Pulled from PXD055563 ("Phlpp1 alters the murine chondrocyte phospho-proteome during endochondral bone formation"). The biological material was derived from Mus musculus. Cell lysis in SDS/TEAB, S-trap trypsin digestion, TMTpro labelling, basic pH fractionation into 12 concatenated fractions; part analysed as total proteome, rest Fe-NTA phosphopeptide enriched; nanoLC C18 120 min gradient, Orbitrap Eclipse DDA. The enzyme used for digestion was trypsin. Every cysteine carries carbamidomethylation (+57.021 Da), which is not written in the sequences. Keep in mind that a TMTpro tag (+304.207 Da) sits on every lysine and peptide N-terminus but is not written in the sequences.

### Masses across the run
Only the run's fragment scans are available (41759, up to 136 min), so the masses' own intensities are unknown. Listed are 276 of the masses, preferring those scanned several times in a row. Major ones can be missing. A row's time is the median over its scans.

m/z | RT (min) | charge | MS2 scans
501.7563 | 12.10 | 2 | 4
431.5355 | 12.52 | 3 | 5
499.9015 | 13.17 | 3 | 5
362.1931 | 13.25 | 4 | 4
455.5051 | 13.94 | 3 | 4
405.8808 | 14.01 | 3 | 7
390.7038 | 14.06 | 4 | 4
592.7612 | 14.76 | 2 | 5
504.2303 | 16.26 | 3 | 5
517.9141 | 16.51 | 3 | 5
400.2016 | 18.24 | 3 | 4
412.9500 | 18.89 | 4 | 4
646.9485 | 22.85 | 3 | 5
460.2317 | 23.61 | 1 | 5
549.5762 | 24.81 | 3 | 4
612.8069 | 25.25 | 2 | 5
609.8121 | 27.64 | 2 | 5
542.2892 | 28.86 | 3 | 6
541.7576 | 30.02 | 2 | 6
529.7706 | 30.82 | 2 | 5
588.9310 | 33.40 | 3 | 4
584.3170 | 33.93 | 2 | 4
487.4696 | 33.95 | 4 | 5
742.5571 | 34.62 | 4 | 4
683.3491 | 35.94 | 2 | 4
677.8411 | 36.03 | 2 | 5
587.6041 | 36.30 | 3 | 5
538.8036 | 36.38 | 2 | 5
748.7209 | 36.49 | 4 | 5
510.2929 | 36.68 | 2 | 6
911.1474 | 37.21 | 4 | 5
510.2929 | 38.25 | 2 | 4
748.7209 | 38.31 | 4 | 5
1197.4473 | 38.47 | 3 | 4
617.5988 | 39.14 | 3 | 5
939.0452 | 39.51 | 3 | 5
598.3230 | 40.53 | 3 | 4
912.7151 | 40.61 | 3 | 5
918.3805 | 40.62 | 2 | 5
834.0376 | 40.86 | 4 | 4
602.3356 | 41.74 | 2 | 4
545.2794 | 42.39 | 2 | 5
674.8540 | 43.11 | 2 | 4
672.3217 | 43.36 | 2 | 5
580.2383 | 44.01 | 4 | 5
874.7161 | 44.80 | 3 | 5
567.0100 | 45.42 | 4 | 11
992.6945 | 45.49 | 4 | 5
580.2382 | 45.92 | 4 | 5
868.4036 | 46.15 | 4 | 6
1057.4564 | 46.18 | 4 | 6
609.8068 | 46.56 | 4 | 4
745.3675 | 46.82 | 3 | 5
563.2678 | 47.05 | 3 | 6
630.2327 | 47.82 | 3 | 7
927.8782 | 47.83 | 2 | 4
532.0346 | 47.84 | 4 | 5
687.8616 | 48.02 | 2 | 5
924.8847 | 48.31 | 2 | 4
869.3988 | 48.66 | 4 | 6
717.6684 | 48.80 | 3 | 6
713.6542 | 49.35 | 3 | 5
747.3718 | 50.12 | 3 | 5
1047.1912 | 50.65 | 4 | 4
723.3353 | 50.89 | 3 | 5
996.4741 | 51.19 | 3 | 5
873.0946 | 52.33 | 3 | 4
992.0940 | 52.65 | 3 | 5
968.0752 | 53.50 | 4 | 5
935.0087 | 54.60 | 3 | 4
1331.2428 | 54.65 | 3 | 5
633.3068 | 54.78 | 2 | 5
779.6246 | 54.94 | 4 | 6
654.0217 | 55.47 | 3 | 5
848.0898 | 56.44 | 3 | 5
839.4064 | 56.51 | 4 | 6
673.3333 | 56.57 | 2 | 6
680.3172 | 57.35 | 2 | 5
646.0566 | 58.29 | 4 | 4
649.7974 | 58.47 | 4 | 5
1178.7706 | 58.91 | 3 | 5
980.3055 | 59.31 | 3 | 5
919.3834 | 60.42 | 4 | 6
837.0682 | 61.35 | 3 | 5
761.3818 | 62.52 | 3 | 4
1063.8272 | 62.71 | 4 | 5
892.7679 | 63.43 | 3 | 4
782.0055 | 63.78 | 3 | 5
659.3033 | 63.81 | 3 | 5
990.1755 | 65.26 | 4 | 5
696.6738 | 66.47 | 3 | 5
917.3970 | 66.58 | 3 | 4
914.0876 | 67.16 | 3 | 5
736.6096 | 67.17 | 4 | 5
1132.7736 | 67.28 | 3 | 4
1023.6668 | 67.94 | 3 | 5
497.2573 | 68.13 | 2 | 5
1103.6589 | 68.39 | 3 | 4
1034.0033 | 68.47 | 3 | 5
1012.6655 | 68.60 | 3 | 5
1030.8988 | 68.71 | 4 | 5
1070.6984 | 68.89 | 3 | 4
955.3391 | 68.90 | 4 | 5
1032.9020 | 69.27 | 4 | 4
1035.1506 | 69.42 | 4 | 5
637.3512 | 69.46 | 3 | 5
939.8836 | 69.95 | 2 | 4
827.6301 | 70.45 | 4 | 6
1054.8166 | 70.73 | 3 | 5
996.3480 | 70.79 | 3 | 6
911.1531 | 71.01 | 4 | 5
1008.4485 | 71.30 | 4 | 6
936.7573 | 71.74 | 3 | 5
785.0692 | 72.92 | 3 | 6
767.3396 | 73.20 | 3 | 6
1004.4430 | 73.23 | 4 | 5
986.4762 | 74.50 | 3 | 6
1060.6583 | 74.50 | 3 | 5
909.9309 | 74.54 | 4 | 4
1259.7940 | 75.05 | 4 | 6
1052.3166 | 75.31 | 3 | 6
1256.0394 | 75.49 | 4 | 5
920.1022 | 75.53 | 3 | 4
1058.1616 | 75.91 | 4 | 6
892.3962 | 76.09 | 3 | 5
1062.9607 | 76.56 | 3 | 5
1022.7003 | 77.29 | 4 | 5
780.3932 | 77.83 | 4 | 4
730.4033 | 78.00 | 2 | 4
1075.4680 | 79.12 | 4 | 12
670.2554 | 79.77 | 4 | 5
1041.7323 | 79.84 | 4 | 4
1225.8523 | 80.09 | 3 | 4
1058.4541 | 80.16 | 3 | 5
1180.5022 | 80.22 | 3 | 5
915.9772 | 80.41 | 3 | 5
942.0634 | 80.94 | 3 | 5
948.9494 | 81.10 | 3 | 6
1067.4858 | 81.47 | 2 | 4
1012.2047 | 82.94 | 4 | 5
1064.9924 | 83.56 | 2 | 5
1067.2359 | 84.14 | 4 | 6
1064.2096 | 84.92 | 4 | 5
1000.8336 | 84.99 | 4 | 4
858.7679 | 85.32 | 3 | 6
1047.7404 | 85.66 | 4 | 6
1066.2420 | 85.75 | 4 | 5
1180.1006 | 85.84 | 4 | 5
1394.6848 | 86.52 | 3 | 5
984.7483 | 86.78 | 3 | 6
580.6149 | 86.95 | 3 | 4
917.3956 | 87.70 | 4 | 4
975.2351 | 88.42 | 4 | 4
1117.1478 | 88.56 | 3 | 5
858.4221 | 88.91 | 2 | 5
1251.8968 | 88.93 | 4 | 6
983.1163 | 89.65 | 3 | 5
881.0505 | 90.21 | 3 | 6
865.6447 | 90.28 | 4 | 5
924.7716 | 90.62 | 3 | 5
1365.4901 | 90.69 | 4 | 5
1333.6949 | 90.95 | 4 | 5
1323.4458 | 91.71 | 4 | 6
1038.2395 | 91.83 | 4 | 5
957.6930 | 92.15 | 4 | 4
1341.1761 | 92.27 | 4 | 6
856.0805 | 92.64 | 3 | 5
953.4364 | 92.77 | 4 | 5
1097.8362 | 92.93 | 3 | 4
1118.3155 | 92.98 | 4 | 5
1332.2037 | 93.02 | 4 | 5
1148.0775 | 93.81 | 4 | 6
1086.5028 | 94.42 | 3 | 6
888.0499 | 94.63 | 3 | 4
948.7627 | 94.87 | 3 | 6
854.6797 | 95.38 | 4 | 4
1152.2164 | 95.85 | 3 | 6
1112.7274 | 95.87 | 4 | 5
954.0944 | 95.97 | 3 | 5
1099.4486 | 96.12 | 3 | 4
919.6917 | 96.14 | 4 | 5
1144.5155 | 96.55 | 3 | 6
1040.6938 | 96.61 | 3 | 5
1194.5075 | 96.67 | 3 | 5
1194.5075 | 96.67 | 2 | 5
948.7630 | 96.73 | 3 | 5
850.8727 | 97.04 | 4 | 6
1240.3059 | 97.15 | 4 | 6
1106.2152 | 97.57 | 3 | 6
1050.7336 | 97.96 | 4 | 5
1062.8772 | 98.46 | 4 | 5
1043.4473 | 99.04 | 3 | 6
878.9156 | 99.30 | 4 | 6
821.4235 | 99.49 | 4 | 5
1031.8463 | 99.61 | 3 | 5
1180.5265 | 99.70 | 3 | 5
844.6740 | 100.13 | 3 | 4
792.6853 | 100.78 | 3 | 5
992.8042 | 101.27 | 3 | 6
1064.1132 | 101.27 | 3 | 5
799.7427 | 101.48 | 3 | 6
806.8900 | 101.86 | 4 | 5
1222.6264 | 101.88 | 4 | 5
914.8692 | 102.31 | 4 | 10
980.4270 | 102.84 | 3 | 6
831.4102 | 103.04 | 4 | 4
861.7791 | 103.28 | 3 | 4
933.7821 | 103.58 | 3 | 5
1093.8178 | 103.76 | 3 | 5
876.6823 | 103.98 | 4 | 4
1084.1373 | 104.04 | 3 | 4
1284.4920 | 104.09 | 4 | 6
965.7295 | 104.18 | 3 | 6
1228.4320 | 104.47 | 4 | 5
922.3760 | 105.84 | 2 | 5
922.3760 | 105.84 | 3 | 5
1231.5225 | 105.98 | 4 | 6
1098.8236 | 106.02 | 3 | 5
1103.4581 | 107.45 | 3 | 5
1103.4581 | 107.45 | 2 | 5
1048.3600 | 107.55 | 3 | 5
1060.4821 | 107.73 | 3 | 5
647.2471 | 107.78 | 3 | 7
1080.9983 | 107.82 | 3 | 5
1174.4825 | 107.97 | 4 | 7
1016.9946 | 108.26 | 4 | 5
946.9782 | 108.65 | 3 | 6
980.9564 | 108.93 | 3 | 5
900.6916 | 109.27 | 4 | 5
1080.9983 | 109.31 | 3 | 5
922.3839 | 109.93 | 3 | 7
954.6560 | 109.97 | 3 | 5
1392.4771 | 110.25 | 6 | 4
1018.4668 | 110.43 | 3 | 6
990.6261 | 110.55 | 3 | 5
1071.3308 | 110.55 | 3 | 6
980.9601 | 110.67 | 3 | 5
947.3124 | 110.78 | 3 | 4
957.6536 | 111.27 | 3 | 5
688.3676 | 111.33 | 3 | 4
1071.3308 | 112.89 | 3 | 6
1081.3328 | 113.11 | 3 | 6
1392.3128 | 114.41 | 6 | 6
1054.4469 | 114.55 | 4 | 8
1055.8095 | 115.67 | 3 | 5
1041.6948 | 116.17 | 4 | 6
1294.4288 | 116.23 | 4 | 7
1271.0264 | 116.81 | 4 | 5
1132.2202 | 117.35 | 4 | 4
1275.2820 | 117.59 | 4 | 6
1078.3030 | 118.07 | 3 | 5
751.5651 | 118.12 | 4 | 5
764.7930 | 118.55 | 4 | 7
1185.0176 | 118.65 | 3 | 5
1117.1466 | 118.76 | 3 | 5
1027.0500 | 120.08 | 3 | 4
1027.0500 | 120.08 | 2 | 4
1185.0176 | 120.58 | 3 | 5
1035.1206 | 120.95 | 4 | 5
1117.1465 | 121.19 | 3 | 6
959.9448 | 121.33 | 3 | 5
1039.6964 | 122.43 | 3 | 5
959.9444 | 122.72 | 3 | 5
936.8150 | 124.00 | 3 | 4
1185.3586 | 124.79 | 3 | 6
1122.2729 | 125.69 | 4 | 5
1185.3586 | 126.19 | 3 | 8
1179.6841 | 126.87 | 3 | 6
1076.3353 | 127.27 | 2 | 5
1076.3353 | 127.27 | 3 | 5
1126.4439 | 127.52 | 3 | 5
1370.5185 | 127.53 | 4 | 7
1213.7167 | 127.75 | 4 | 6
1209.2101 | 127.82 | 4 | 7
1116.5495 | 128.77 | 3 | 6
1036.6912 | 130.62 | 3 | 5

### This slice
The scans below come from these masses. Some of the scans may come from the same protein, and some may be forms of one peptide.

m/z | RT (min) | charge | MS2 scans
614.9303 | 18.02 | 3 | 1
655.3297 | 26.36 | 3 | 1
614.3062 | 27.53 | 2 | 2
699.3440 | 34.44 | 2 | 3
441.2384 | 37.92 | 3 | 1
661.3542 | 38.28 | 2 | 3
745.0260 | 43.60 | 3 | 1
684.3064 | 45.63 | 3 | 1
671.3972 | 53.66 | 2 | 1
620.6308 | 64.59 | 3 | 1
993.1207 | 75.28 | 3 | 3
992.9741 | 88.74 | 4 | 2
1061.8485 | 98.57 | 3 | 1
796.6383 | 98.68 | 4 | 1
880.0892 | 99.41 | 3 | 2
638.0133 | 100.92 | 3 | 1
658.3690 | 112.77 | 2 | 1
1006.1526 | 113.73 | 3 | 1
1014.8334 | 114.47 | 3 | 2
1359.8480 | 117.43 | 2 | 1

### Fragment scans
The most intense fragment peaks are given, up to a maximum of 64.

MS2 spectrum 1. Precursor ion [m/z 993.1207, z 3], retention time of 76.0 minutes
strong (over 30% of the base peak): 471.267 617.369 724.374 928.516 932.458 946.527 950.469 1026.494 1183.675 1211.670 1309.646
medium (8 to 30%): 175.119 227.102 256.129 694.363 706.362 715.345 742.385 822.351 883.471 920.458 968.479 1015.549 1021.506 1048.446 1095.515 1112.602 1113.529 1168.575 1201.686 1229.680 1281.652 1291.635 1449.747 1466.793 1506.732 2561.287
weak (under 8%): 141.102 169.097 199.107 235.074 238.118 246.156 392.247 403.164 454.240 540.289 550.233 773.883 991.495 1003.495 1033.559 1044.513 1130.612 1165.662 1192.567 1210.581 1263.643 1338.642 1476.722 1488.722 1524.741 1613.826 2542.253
First choice: SRS(+79.97)PVDSPVPASM(+15.99)FAPEPSS(+79.97)PGAAR
Confidence: very likely, 95%
Protein: GTP-binding protein 1 (Gtpbp1, O08582)
Matched peaks: y(5) 471.267, y(10)-H3PO4 950.469, b(6) 1026.494, b(3)-H3PO4 617.369, b(6)-H3PO4 928.516, b(9) 1309.646, b(9)-H3PO4 1211.670, y(8)-H3PO4 724.374, y(11)-H3PO4 1021.506, y(8) 822.351, a(9) 1281.652, b(7)-H2O 1095.515, b(7) 1113.529, b(7)-H3PO4 1015.549, y(10) 1048.446, y(1) 175.119, b(3) 715.345, int(PAS) 256.129, y(12)-H3PO4 1168.575, b(9)-H2O 1291.635, b(8)-H3PO4 1112.602, int(PE) 227.102, b(12)-H3PO4 1466.793, y(8)-NH3++ 403.164, b(12)-H2O++ 773.883, int(PE-CO) 199.107, y(2) 246.156, int(PA) 169.097, y(5)-NH3 454.240, b(1) 392.247, b(8) 1210.581, b(13)-H3PO4 1613.826, y(6)-H3PO4 540.289, b(8)-H2O 1192.567, int(PASM(+15.99)F) 550.233, int(SM(+15.99)) 235.074, int(PAS-H2O) 238.118, int(PA-CO) 141.102

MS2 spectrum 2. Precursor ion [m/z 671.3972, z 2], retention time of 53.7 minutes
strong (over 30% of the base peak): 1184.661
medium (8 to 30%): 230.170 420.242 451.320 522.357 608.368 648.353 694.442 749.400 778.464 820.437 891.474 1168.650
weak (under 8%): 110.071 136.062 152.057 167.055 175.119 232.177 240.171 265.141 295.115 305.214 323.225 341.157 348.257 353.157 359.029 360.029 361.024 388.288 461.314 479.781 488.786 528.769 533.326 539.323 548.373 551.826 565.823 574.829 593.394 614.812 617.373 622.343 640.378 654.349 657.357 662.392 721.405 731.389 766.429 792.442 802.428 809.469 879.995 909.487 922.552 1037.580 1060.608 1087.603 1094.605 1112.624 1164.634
First choice: DIDTAAK
Confidence: near certain, 99%
Protein: ATP synthase F(0) complex subunit C1, mitochondrial (Atp5mc1, Q9CR84) (or a close relative)
Matched peaks: b(3) 648.353, b(1) 420.242, y(1) 451.320, y(4) 694.442, b(5) 820.437, y(2) 522.357, b(6) 891.474, b(4) 749.400, y(6) 922.552, whole tag 305.214, y(3) 593.394, y(5) 809.469, b(2) 533.326, b(5)-H2O 802.428, y(5)-NH3 792.442, precursor-H2O++ 662.392, b(4)-H2O 731.389, a(4) 721.405

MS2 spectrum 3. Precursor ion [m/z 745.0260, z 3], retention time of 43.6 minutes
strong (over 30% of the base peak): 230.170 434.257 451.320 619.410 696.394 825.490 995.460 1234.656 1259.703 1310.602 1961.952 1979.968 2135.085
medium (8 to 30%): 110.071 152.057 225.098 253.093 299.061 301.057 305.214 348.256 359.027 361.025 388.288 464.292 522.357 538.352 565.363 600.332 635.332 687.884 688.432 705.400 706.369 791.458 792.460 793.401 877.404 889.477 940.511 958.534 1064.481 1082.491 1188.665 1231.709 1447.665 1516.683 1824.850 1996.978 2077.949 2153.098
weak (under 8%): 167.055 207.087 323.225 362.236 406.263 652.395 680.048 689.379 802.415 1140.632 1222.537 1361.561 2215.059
First choice: GSGEASSDSIDHS(+79.97)PAK
Confidence: near certain, 99%
Protein: Histone-lysine N-methyltransferase SUV39H2 (Suv39h2, Q9EQQ0)
Matched peaks: y(3) 619.410, y(1) 451.320, b(11) 1310.602, b(8) 995.460, y(5)-H3PO4 825.490, b(13)-H3PO4 1516.683, b(4) 635.332, whole tag 305.214, b(5) 706.369, b(9) 1082.491, y(4)-H3PO4 688.432, imm(H) 110.071, b(6) 793.401, b(9)-H2O 1064.481, b(12) 1447.665, y(6)-H3PO4 940.511, y(2) 522.357, y(8)-H3PO4 1140.632, b(1) 362.236

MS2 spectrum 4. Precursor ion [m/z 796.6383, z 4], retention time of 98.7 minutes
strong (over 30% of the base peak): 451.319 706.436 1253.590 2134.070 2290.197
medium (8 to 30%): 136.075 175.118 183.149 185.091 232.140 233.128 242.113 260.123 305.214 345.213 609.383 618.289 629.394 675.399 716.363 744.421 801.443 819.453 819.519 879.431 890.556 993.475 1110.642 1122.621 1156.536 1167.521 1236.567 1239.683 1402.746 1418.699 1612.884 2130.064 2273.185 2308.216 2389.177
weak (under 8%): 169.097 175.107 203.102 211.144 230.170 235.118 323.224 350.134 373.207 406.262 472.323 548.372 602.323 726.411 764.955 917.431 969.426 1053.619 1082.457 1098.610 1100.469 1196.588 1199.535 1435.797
First choice: TSS(+79.97)ISGPLSPAYTGQVPYNYNQLEGR
Confidence: toss-up, 40%
Other contenders: TS(+79.97)SISGPLSPAYTGQVPYNYNQLEGR (long shot, 35%); TSSIS(+79.97)GPLSPAYTGQVPYNYNQLEGR (long shot, 15%)
Localization is not certain.
Protein: Isoform 2 of Spectrin beta chain, non-erythrocytic 1 (Sptbn1, Q62261-2)
Matched peaks (first sequence): y(10) 1253.590, int(SGP) 242.113, imm(Y) 136.075, y(8) 993.475, b(6)-H3PO4 819.453, y(6) 716.363, b(4)-H3PO4 675.399, whole tag 305.214, y(9) 1156.536, y(1) 175.118, y(2) 232.140, y(7) 879.431, y(10)-H2O++ 618.289, y(10)-NH3 1236.567, b(9)-H2O 1196.588, b(1) 406.262, y(5) 602.323, b(6) 917.431

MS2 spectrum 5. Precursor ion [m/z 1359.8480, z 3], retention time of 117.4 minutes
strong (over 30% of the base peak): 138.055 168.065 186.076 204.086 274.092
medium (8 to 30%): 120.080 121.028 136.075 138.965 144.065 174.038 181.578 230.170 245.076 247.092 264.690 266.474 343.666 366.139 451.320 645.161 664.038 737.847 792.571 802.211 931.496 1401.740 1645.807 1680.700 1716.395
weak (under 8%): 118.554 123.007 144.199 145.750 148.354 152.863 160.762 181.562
First choice: no peptide assigned

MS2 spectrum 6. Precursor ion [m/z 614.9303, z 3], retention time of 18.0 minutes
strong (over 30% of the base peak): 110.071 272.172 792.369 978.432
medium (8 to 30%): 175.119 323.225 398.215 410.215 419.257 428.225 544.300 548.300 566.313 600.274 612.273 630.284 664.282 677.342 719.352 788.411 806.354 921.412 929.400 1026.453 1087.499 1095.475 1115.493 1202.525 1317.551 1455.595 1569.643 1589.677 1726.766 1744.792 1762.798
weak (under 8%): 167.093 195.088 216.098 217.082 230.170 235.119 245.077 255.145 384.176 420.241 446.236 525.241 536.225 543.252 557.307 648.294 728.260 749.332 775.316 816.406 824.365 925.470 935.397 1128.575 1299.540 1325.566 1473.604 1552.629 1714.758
First choice: DTES(+79.97)PHQQCSNR
Confidence: very likely, 95%
Protein: Ankyrin repeat and KH domain containing 1 (Ankhd1, E9PUR0)
Matched peaks: imm(H) 110.071, y(1) 175.119, y(7) 929.400, y(5) 664.282, y(8) 1026.453, b(4)-H3PO4 719.352, y(9)-H3PO4 1095.475, b(1) 420.241, y(4) 536.225, y(6)-NH3 775.316, y(11)-H3PO4 1325.566, b(5)-H3PO4 816.406

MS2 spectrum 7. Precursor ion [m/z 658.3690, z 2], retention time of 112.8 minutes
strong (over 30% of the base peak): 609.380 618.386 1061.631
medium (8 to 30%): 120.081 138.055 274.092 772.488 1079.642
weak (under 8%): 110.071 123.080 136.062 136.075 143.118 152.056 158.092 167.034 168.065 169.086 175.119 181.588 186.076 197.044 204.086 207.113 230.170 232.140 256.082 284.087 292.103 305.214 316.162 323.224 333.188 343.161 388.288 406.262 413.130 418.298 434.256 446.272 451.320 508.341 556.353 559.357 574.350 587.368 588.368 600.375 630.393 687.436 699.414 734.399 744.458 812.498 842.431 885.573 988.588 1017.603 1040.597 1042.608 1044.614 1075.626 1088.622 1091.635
First choice: TLS(+79.97)ALLTGR
Confidence: near certain, 99%
Protein: Rho guanine nucleotide exchange factor 40 (Arhgef40, Q3UPH7)
Matched peaks: precursor-H3PO4++ 609.380, b(5)-H3PO4 772.488, y(1) 175.119, y(6) 630.393, whole tag 305.214, b(3)-H3PO4 588.368, y(3) 333.188, b(1) 406.262, b(6)-H3PO4 885.573, y(3)-NH3 316.162, y(4) 446.272, y(8)-H3PO4 812.498, y(7)-H3PO4 699.414, y(1)-NH3 158.092, y(2) 232.140, y(5) 559.357

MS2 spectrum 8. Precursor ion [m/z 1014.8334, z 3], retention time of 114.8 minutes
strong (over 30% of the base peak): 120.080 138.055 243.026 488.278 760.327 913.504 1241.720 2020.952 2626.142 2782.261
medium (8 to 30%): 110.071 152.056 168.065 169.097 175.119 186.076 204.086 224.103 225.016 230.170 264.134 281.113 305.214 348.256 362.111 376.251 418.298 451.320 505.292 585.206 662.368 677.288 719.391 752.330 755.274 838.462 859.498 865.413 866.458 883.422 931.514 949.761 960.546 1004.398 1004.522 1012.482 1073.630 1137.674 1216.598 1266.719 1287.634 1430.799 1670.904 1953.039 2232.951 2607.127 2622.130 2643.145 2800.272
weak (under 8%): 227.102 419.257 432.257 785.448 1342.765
First choice: NS(+79.97)PSLQPPS(+79.97)PGSSTPALTSGGILGLSR
Confidence: very likely, 85%
Protein: Rho guanine nucleotide exchange factor 40 (Arhgef40, Q3UPH7)
Matched peaks: y(13) 1241.720, b(2)-H3PO4 488.278, b(6)-H3PO4 913.504, y(10) 960.546, whole tag 305.214, y(9) 859.498, int(PPS(+79.97)) 362.111, y(1) 175.119, y(18) 1670.904, y(11) 1073.630, b(4)-H2O 752.330, b(5)-H2O 865.413, b(5) 883.422, y(14) 1342.765, y(4) 432.257, b(1) 419.257, b(5)-H3PO4 785.448

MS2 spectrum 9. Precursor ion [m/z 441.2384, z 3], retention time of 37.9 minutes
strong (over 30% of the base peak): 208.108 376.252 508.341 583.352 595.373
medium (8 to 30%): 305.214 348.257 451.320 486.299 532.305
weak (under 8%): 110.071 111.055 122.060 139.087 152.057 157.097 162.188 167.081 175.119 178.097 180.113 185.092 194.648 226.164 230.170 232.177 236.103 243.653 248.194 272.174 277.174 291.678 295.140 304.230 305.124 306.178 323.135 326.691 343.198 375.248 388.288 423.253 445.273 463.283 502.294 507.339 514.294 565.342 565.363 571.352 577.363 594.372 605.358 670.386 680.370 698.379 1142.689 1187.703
First choice: ASS(+79.97)PSGK
Confidence: near certain, 98%
Protein: Threonine--tRNA ligase 1, cytoplasmic (Tars1, Q9D0R2)
Matched peaks: b(1) 376.252, y(2) 508.341, y(3) 595.373, whole tag 305.214, y(1) 451.320, a(1) 348.257, b(3)-H3PO4 532.305, b(2)-H2O 445.273, y(3)-H2O 577.363, y(1)++ 226.164, int(PS-H2O) 167.081, int(PS-CO) 157.097, b(2) 463.283, int(PS) 185.092

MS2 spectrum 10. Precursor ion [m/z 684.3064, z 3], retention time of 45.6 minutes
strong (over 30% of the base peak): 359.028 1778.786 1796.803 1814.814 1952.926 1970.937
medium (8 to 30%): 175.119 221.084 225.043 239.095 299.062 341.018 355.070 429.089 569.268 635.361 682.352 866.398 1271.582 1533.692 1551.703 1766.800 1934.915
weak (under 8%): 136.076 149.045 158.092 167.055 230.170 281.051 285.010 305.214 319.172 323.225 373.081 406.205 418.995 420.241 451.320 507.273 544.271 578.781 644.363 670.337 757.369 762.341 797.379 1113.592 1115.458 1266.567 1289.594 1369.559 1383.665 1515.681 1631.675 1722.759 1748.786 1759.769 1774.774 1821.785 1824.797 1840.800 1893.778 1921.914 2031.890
First choice: DSYSSSRS(+79.97)DLYSSGR
Confidence: very likely, 85%
Other contenders: DSYSS(+79.97)SRSDLYSSGR (long shot, 5%); DSYSSS(+79.97)RSDLYSSGR (long shot, 5%)
Localization is not certain.
Protein: RNA binding motif protein, X-linked-like-1 (Rbmxl1, Q91VM5) (or a close relative)
Matched peaks (first sequence): y(14)-H3PO4 1533.692, y(6) 682.352, y(8)-H3PO4 866.398, y(5) 569.268, b(9)-H3PO4 1271.582, y(1) 175.119, y(4) 406.205, imm(Y) 136.076, y(7) 797.379, b(1) 420.241, y(1)-NH3 158.092, b(3) 670.337, b(2) 507.273, b(9) 1369.559, y(14) 1631.675, whole tag 305.214, b(8)-H3PO4++ 578.781, b(7)++ 544.271, y(3) 319.172, b(4) 757.369

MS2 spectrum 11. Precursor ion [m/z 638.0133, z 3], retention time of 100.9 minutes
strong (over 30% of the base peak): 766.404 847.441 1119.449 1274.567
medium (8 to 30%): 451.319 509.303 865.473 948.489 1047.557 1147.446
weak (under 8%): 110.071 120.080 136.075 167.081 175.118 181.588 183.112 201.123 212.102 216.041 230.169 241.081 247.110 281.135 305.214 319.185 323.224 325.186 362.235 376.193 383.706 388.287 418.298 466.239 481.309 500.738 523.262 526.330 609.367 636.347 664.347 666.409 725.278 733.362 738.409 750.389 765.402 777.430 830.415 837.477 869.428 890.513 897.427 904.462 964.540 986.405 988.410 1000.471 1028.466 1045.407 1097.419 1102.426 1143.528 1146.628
First choice: GFQEVVTPNIFNSR
Confidence: near certain, 99%
Protein: Threonine--tRNA ligase 1, cytoplasmic (Tars1, Q9D0R2)
Matched peaks: b(4) 766.404, y(7) 847.441, y(9) 1047.557, y(8) 948.489, b(5) 865.473, b(2) 509.303, y(6) 750.389, y(4) 523.262, b(1) 362.235, a(4) 738.409, imm(F) 120.080, y(5) 636.347, whole tag 305.214, y(1) 175.118, int(PNI) 325.186, y(7)-NH3 830.415, a(2) 481.309, a(5) 837.477, y(3) 376.193, a(3) 609.367, b(6) 964.540, y(10) 1146.628, y(8)-NH3++ 466.239, y(6)-NH3 733.362

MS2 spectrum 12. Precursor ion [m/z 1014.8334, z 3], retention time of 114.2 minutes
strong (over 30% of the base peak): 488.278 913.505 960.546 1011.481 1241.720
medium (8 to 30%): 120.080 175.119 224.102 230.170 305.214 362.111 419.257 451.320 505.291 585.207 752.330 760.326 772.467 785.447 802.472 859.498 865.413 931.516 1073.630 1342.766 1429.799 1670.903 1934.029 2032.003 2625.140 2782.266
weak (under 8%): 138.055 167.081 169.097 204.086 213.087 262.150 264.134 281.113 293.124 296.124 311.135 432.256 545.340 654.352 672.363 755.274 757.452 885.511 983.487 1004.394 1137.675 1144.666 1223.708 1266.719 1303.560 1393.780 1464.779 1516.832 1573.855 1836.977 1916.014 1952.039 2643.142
The same precursor as scan 8. Shared peaks include scan 8's y(1), y(4), y(9), y(10), y(11), y(13), y(14) and y(18).
First choice: NS(+79.97)PSLQPPS(+79.97)PGSSTPALTSGGILGLSR
Confidence: near certain, 99%
Protein: Rho guanine nucleotide exchange factor 40 (Arhgef40, Q3UPH7)
Matched peaks: y(13) 1241.720, b(2)-H3PO4 488.278, b(6)-H3PO4 913.505, b(6) 1011.481, y(10) 960.546, y(9) 859.498, int(PPS(+79.97)) 362.111, b(4)-H2O 752.330, y(11) 1073.630, y(18) 1670.903, b(5)-H2O 865.413, y(15) 1429.799, y(8) 772.467, b(1) 419.257, y(21) 2032.003, y(21)-H3PO4 1934.029, y(1) 175.119, b(5)-H3PO4 785.447, whole tag 305.214, y(14) 1342.766, y(4) 432.256, y(12) 1144.666, int(PA) 169.097, y(16) 1516.832, a(6) 983.487, y(5) 545.340, b(4)-H3PO4 672.363, y(17) 1573.855, y(20)-H3PO4 1836.977, y(13)-H2O 1223.708, y(2) 262.150

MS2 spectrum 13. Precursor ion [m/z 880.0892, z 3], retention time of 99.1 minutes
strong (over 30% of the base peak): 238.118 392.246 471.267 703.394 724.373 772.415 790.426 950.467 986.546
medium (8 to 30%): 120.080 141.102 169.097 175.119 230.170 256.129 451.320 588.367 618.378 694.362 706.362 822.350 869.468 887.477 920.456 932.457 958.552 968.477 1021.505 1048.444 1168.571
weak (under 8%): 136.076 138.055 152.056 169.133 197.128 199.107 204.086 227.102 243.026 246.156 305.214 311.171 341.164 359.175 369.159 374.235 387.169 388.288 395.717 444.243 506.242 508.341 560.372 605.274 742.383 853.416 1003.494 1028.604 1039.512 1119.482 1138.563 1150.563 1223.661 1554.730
Against scan 1, this peptide measures about 339.09 Da lighter. The peaks in common include scan 1's b(1), y(1), y(2), y(5), y(8) and y(10).
First choice: SPVDSPVPASMFAPEPSS(+79.97)PGAAR
Confidence: very likely, 85%
Other contenders: SPVDSPVPASMFAPEPS(+79.97)SPGAAR (long shot, 10%)
Localization is not certain.
Protein: GTP-binding protein 1 (Gtpbp1, O08582)
Matched peaks (first sequence): b(7) 986.546, y(10)-H3PO4 950.467, y(5) 471.267, b(4) 703.394, b(5) 790.426, b(5)-H2O 772.415, b(1) 392.246, int(PAS-H2O) 238.118, y(8)-H3PO4 724.373, int(PAS) 256.129, y(10) 1048.444, y(8) 822.350, b(3) 588.367, a(7) 958.552, int(PA) 169.097, y(11)-H3PO4 1021.505, b(6)-H2O 869.468, y(12)-H3PO4 1168.571, b(6) 887.477, imm(F) 120.080, y(1) 175.119, int(PA-CO) 141.102, int(PASM) 387.169, int(PE) 227.102, y(16)-H3PO4 1554.730, whole tag 305.214, int(PE-CO) 199.107, int(PV-CO) 169.133, y(2) 246.156, y(11) 1119.482, b(10)-H2O 1223.661, int(PASMFA) 605.274, y(9)-H3PO4 853.416, a(3) 560.372, int(PV) 197.128

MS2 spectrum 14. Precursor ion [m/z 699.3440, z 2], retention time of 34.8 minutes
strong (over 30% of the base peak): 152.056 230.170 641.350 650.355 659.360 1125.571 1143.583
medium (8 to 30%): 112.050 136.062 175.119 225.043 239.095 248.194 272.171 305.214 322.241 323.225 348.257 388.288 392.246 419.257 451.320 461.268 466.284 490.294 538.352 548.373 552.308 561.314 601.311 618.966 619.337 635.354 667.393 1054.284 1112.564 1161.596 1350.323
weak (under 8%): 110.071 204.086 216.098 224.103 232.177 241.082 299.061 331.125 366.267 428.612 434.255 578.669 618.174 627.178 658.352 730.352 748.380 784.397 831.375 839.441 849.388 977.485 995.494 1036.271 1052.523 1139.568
First choice: SS(+79.97)GDESK
Confidence: very likely, 95%
Protein: Neuron navigator 2 (Nav2, V9GXT3)
Matched peaks: precursor-H3PO4++ 650.355, whole tag 305.214, y(1) 451.320, y(2) 538.352, b(2)-H3PO4 461.268, b(1) 392.246, y(3) 667.393, b(6)-H3PO4 849.388, y(5) 839.441

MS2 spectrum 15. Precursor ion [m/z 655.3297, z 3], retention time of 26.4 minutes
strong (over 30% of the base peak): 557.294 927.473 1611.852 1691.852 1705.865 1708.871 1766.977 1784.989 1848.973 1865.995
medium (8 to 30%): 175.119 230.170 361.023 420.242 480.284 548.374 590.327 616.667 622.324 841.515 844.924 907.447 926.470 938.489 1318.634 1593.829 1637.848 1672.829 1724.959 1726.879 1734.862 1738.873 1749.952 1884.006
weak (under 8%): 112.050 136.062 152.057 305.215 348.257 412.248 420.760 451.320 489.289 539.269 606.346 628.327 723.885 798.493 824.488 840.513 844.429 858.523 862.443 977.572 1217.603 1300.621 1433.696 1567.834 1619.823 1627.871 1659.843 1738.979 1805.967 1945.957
First choice: DSREN(+0.98)GERS(+79.97)PK
Confidence: toss-up, 45%
Protein: CRK SH3-binding GNRP (Rapgef1, Q3UHC1), if the peptide is right
Matched peaks: b(5) 907.447, y(2) 548.374, b(9)-H3PO4 1318.634, b(1) 420.242, y(6)-H3PO4++ 480.284, y(10)-H3PO4++ 723.885, whole tag 305.215, y(1) 451.320

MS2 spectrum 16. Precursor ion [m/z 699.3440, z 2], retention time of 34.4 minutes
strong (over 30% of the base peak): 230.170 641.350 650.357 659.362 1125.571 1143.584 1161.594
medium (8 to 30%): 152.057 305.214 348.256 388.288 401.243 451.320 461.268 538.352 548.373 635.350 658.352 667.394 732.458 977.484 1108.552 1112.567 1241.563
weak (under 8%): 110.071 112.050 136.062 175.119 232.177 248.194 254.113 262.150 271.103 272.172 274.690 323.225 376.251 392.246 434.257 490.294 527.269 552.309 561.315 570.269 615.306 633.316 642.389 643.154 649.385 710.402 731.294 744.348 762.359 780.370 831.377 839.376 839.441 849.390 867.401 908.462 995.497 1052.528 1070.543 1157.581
The same precursor as scan 14 and at about the same time. Recurring here: scan 14's b(1), y(1), y(2), y(3) and y(5).
First choice: SS(+79.97)GDESK
Confidence: near certain, 99%
Protein: Neuron navigator 2 (Nav2, V9GXT3)
Matched peaks: precursor-H3PO4++ 650.357, whole tag 305.214, y(1) 451.320, y(2) 538.352, y(3) 667.394, b(2)-H3PO4 461.268, b(4)-H3PO4 633.316, b(1) 392.246, y(5) 839.441, y(6)-H3PO4 908.462, b(5)-H3PO4 762.359, y(3)-H2O 649.385, b(4) 731.294, b(6)-H3PO4 849.390

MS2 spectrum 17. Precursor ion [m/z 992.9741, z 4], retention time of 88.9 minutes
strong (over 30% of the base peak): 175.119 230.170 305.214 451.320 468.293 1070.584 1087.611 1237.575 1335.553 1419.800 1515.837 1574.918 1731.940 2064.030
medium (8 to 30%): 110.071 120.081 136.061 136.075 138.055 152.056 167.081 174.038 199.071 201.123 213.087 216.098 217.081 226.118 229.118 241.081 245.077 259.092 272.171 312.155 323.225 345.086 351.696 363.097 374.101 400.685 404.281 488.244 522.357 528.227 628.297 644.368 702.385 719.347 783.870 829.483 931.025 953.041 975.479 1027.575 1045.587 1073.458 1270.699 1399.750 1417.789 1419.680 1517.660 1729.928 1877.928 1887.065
First choice: RGS(+79.97)DASDFDISEIQSVCSDVETVPQTHRPVPR
Confidence: very likely, 90%
Protein: Dystonin (Dst, Q91ZU6)
Matched peaks: b(9)-H3PO4 1237.575, y(9)-NH3 1070.584, y(13) 1515.837, y(9) 1087.611, b(9) 1335.553, whole tag 305.214, y(18) 2064.030, y(1) 175.119, y(4) 468.293, imm(F) 120.081, int(SE) 217.081, y(16) 1877.928, b(4)-H3PO4++ 351.696, y(2) 272.171, b(7) 1073.458, int(CSD) 363.097, imm(H) 110.071, b(7)-H3PO4++ 488.244, y(11)-NH3 1270.699, y(11)++ 644.368, int(IS) 201.123, y(12)-NH3 1399.750, int(QS) 216.098, b(12)-H3PO4++ 783.870, int(DI) 229.118, b(4)-H3PO4 702.385, int(SE-H2O) 199.071, b(4)++ 400.685, int(PQ) 226.118, b(11)-H2O 1517.660, b(11)-H3PO4++ 719.347, int(CSD-H2O) 345.086, b(7)-H2O++ 528.227, b(7)-H3PO4 975.479

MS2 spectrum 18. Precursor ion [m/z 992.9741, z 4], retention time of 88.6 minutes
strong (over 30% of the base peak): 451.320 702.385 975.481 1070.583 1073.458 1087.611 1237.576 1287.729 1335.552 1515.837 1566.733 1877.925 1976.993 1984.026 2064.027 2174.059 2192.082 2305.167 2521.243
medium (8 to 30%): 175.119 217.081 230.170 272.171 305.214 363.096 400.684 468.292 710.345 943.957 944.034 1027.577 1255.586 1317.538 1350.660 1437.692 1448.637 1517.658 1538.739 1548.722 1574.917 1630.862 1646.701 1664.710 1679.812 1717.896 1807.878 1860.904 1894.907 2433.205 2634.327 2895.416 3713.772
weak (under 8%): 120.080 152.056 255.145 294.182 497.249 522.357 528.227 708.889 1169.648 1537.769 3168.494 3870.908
The same precursor as scan 17 and at about the same time. Recurring here: that scan's b(9), y(1), y(2), y(4), y(9), y(13), y(16) and y(18).
First choice: RGS(+79.97)DASDFDISEIQSVCSDVETVPQTHRPVPR
Confidence: near certain, 99%
Protein: Dystonin (Dst, Q91ZU6)
Matched peaks: y(13) 1515.837, b(9)-H3PO4 1237.576, y(18) 2064.027, b(9) 1335.552, y(9)-NH3 1070.583, y(16) 1877.925, y(19)-H2O 2174.059, y(19) 2192.082, y(22) 2521.243, b(12)-H3PO4 1566.733, b(7)-H3PO4 975.481, y(9) 1087.611, y(17) 1976.993, y(20) 2305.167, y(11) 1287.729, b(7) 1073.458, b(4)-H3PO4 702.385, y(15) 1717.896, y(4) 468.292, y(23) 2634.327, b(12)-H2O 1646.701, b(12) 1664.710, b(4)++ 400.684, y(1) 175.119, b(11)-H3PO4 1437.692, b(11)-H2O 1517.658, y(14) 1630.862, y(16)-NH3 1860.904, y(2) 272.171, b(10)-H3PO4 1350.660, b(13)-H3PO4 1679.812, int(SE) 217.081, b(10) 1448.637, whole tag 305.214, b(9)-H2O 1317.538, b(14)-H3PO4 1807.878, int(CSD) 363.096, b(15)-H3PO4 1894.907, b(3)-H3PO4++ 294.182, imm(F) 120.080, y(2)-NH3 255.145, y(12)++ 708.889, b(7)-H2O++ 528.227, y(10)-NH3 1169.648

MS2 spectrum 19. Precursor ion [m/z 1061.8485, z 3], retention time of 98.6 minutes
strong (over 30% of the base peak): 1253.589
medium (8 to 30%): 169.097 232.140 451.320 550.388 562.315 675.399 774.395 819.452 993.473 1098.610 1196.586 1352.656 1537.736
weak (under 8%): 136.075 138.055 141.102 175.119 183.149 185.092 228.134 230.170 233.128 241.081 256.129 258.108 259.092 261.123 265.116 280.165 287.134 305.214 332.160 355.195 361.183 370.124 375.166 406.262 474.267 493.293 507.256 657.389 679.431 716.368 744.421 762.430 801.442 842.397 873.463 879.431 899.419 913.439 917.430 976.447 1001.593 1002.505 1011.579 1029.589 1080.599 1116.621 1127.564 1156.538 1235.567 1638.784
First choice: TSS(+79.97)ISGPLSPAYTGQVPYNYNQLEGR
Confidence: very likely, 95%
Protein: Isoform 2 of Spectrin beta chain, non-erythrocytic 1 (Sptbn1, Q62261-2)
Matched peaks: y(10) 1253.589, b(4)-H3PO4 675.399, b(9)-H2O 1196.586, b(6)-H3PO4 819.452, y(8) 993.473, b(3)-H3PO4 562.315, y(11) 1352.656, int(PA) 169.097, y(2) 232.140, y(13) 1537.736, b(6) 917.430, b(1) 406.262, y(9) 1156.538, b(9)-H3PO4 1116.621, y(10)-H2O 1235.567, y(14) 1638.784, imm(Y) 136.075, b(5)-H2O 842.397, y(7) 879.431, b(8)-H3PO4 1029.589, int(PYN) 375.166, whole tag 305.214, int(PY-CO) 233.128, int(PAY) 332.160, y(6) 716.368, y(1) 175.119, b(8) 1127.564, y(3) 361.183, int(PA-CO) 141.102, int(TGQ) 287.134, int(SP) 185.092, b(5)-H3PO4 762.430, int(SPA) 256.129, int(YT) 265.116, int(PY) 261.123, b(2) 493.293, y(8)-NH3 976.447, int(QV) 228.134, y(4) 474.267, b(6)-H2O 899.419, int(ISGP) 355.195

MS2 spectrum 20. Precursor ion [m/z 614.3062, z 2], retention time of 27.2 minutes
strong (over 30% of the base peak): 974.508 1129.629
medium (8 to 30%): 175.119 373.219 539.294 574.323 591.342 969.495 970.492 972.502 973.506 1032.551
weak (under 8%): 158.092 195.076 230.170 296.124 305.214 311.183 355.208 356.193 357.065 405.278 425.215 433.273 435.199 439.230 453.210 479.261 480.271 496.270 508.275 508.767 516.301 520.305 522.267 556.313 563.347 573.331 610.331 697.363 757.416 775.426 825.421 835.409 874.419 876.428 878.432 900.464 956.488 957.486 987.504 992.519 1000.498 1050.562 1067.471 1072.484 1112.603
First choice: QSAPS(+79.97)PTR
Confidence: near certain, 99%
Protein: CRK SH3-binding GNRP (Rapgef1, Q3UHC1)
Matched peaks: y(3) 373.219, b(3) 591.342, y(1) 175.119, y(5)-H3PO4 539.294, b(5)-H3PO4 757.416, b(1) 433.273, b(2) 520.305, y(7)-H3PO4 697.363, a(3) 563.347, b(3)-H2O 573.331, whole tag 305.214, y(6)-H3PO4 610.331, y(3)-NH3 356.193, a(1) 405.278, y(3)-H2O 355.208, y(1)-NH3 158.092

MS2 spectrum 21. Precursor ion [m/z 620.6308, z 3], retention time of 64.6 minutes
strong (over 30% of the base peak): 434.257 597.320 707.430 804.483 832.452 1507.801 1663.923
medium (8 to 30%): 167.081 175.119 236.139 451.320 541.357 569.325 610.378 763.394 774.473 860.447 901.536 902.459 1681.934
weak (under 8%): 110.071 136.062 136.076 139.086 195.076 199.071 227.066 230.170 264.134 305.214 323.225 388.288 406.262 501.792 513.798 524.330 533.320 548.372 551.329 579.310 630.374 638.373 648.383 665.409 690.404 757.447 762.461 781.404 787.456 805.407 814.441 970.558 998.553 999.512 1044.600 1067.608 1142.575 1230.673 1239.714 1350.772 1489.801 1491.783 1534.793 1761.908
First choice: EYPS(+79.97)PPPS(+79.97)PLRR
Confidence: near certain, 99%
Protein: Protein TANC2 (Tanc2, A2A690)
Matched peaks: b(2) 597.320, y(7)-H3PO4 804.483, y(6)-H3PO4 707.430, b(1) 434.257, y(8)-H3PO4 901.536, b(4)-H3PO4 763.394, b(5)-H3PO4 860.447, y(4) 541.357, y(1) 175.119, y(5)-H3PO4 610.378, a(2) 569.325, y(7) 902.459, whole tag 305.214, y(6) 805.407, imm(Y) 136.076, a(1) 406.262, b(2)-H2O 579.310, y(4)-NH3 524.330, y(8) 999.512

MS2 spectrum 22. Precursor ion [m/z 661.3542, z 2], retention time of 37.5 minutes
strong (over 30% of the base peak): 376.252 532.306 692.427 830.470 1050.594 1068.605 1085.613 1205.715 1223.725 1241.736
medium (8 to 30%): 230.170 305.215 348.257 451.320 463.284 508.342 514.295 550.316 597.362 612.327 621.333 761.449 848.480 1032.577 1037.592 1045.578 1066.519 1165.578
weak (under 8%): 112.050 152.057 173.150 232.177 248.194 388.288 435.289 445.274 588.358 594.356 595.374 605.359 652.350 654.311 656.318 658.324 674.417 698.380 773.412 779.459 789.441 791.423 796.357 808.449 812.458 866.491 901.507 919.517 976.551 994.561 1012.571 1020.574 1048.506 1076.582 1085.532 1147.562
Same neutral mass as scan 9, in a different charge state and at about the same time. Shared peaks include scan 9's b(1), b(2), y(1), y(2) and y(3).
First choice: ASS(+79.97)PSGK
Confidence: near certain, 98%
Protein: Threonine--tRNA ligase 1, cytoplasmic (Tars1, Q9D0R2)
Matched peaks: y(4) 692.427, b(3)-H3PO4 532.306, b(1) 376.252, y(2) 508.342, whole tag 305.215, a(1) 348.257, b(2) 463.284, y(6)-H3PO4 848.480, y(1) 451.320, y(5)-H3PO4 761.449, y(3) 595.374, precursor-H2O++ 652.350, y(4)-H2O 674.417, b(6)-H3PO4 773.412, b(5)-H2O 796.357, a(2) 435.289, b(2)-H2O 445.274

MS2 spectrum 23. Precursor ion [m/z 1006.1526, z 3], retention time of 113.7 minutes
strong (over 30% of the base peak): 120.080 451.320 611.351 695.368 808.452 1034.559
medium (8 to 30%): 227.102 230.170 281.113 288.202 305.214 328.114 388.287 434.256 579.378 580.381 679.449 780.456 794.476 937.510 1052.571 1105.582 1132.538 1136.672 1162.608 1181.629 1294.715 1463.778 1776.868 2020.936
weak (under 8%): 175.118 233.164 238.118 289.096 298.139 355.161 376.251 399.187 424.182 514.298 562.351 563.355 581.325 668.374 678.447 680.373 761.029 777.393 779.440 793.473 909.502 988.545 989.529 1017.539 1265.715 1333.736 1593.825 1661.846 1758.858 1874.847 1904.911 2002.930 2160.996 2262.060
First choice: EFNIPEAGSSCGALFPSAVS(+79.97)PPELR
Confidence: near certain, 98%
Protein: Transient receptor potential cation channel subfamily M member 7 (Trpm7, Q923J1)
Matched peaks: b(4) 808.452, y(5) 611.351, b(3) 695.368, imm(F) 120.080, a(4) 780.456, y(11)-H3PO4 1181.629, whole tag 305.214, int(PE) 227.102, y(2) 288.202, y(9)-H3PO4 937.510, y(12)-H3PO4 1294.715, y(10) 1132.538, b(1) 434.256, b(8) 1162.608, b(7) 1105.582, y(6)-H3PO4 680.373, int(PEA) 298.139, y(7)-H3PO4 779.440, int(PEAG) 355.161, y(1) 175.118, int(CGA) 289.096, b(2) 581.325, y(4) 514.298

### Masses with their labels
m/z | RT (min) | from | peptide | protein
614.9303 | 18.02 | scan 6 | DTES(+79.97)PHQQCSNR | Ankhd1
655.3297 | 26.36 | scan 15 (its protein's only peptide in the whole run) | DSREN(+0.98)GERS(+79.97)PK (only a guess) | Rapgef1, if the peptide is right (rests on one peptide)
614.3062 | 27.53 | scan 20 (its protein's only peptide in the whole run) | QSAPS(+79.97)PTR | Rapgef1 (rests on one peptide)
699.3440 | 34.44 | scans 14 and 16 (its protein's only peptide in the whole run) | SS(+79.97)GDESK | Nav2 (rests on one peptide)
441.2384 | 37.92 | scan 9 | ASS(+79.97)PSGK | Tars1
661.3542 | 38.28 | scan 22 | ASS(+79.97)PSGK | Tars1
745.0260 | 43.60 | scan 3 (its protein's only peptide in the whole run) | GSGEASSDSIDHS(+79.97)PAK | Suv39h2 (rests on one peptide)
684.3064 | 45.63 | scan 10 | DSYSSSRS(+79.97)DLYSSGR (site uncertain) | Rbmxl1 (or a close relative)
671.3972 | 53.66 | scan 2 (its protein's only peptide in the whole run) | DIDTAAK | Atp5mc1 (or a close relative) (rests on one peptide)
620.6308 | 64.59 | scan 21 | EYPS(+79.97)PPPS(+79.97)PLRR | Tanc2
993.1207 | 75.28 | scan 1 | SRS(+79.97)PVDSPVPASM(+15.99)FAPEPSS(+79.97)PGAAR | Gtpbp1
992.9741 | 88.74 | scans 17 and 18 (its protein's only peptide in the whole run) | RGS(+79.97)DASDFDISEIQSVCSDVETVPQTHRPVPR | Dst (rests on one peptide)
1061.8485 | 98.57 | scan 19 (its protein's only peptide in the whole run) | TSS(+79.97)ISGPLSPAYTGQVPYNYNQLEGR | Sptbn1 (rests on one peptide)
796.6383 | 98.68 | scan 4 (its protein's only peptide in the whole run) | TSS(+79.97)ISGPLSPAYTGQVPYNYNQLEGR (site uncertain) | Sptbn1 (rests on one peptide)
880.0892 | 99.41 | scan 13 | SPVDSPVPASMFAPEPSS(+79.97)PGAAR (site uncertain) | Gtpbp1
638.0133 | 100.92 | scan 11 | GFQEVVTPNIFNSR | Tars1
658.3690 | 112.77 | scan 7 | TLS(+79.97)ALLTGR | Arhgef40
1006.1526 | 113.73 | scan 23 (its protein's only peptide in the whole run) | EFNIPEAGSSCGALFPSAVS(+79.97)PPELR | Trpm7 (rests on one peptide)
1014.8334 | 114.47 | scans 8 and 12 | NS(+79.97)PSLQPPS(+79.97)PGSSTPALTSGGILGLSR | Arhgef40
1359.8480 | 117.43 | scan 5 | unknown | -

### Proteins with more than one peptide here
- Scans 1 and 13: 2 peptides of GTP-binding protein 1 (Gtpbp1, O08582). These scans cover residues 6-30 of its 668 residues.
- Scans 7, 8 and 12: 2 peptides of Rho guanine nucleotide exchange factor 40 (Arhgef40, Q3UPH7). These scans cover residues 1404-1412 and 1477-1503 of its 1517 residues.
- Scans 9, 11 and 22: 2 peptides of Threonine--tRNA ligase 1, cytoplasmic (Tars1, Q9D0R2). These scans cover residues 6-12 and 367-380 of its 722 residues.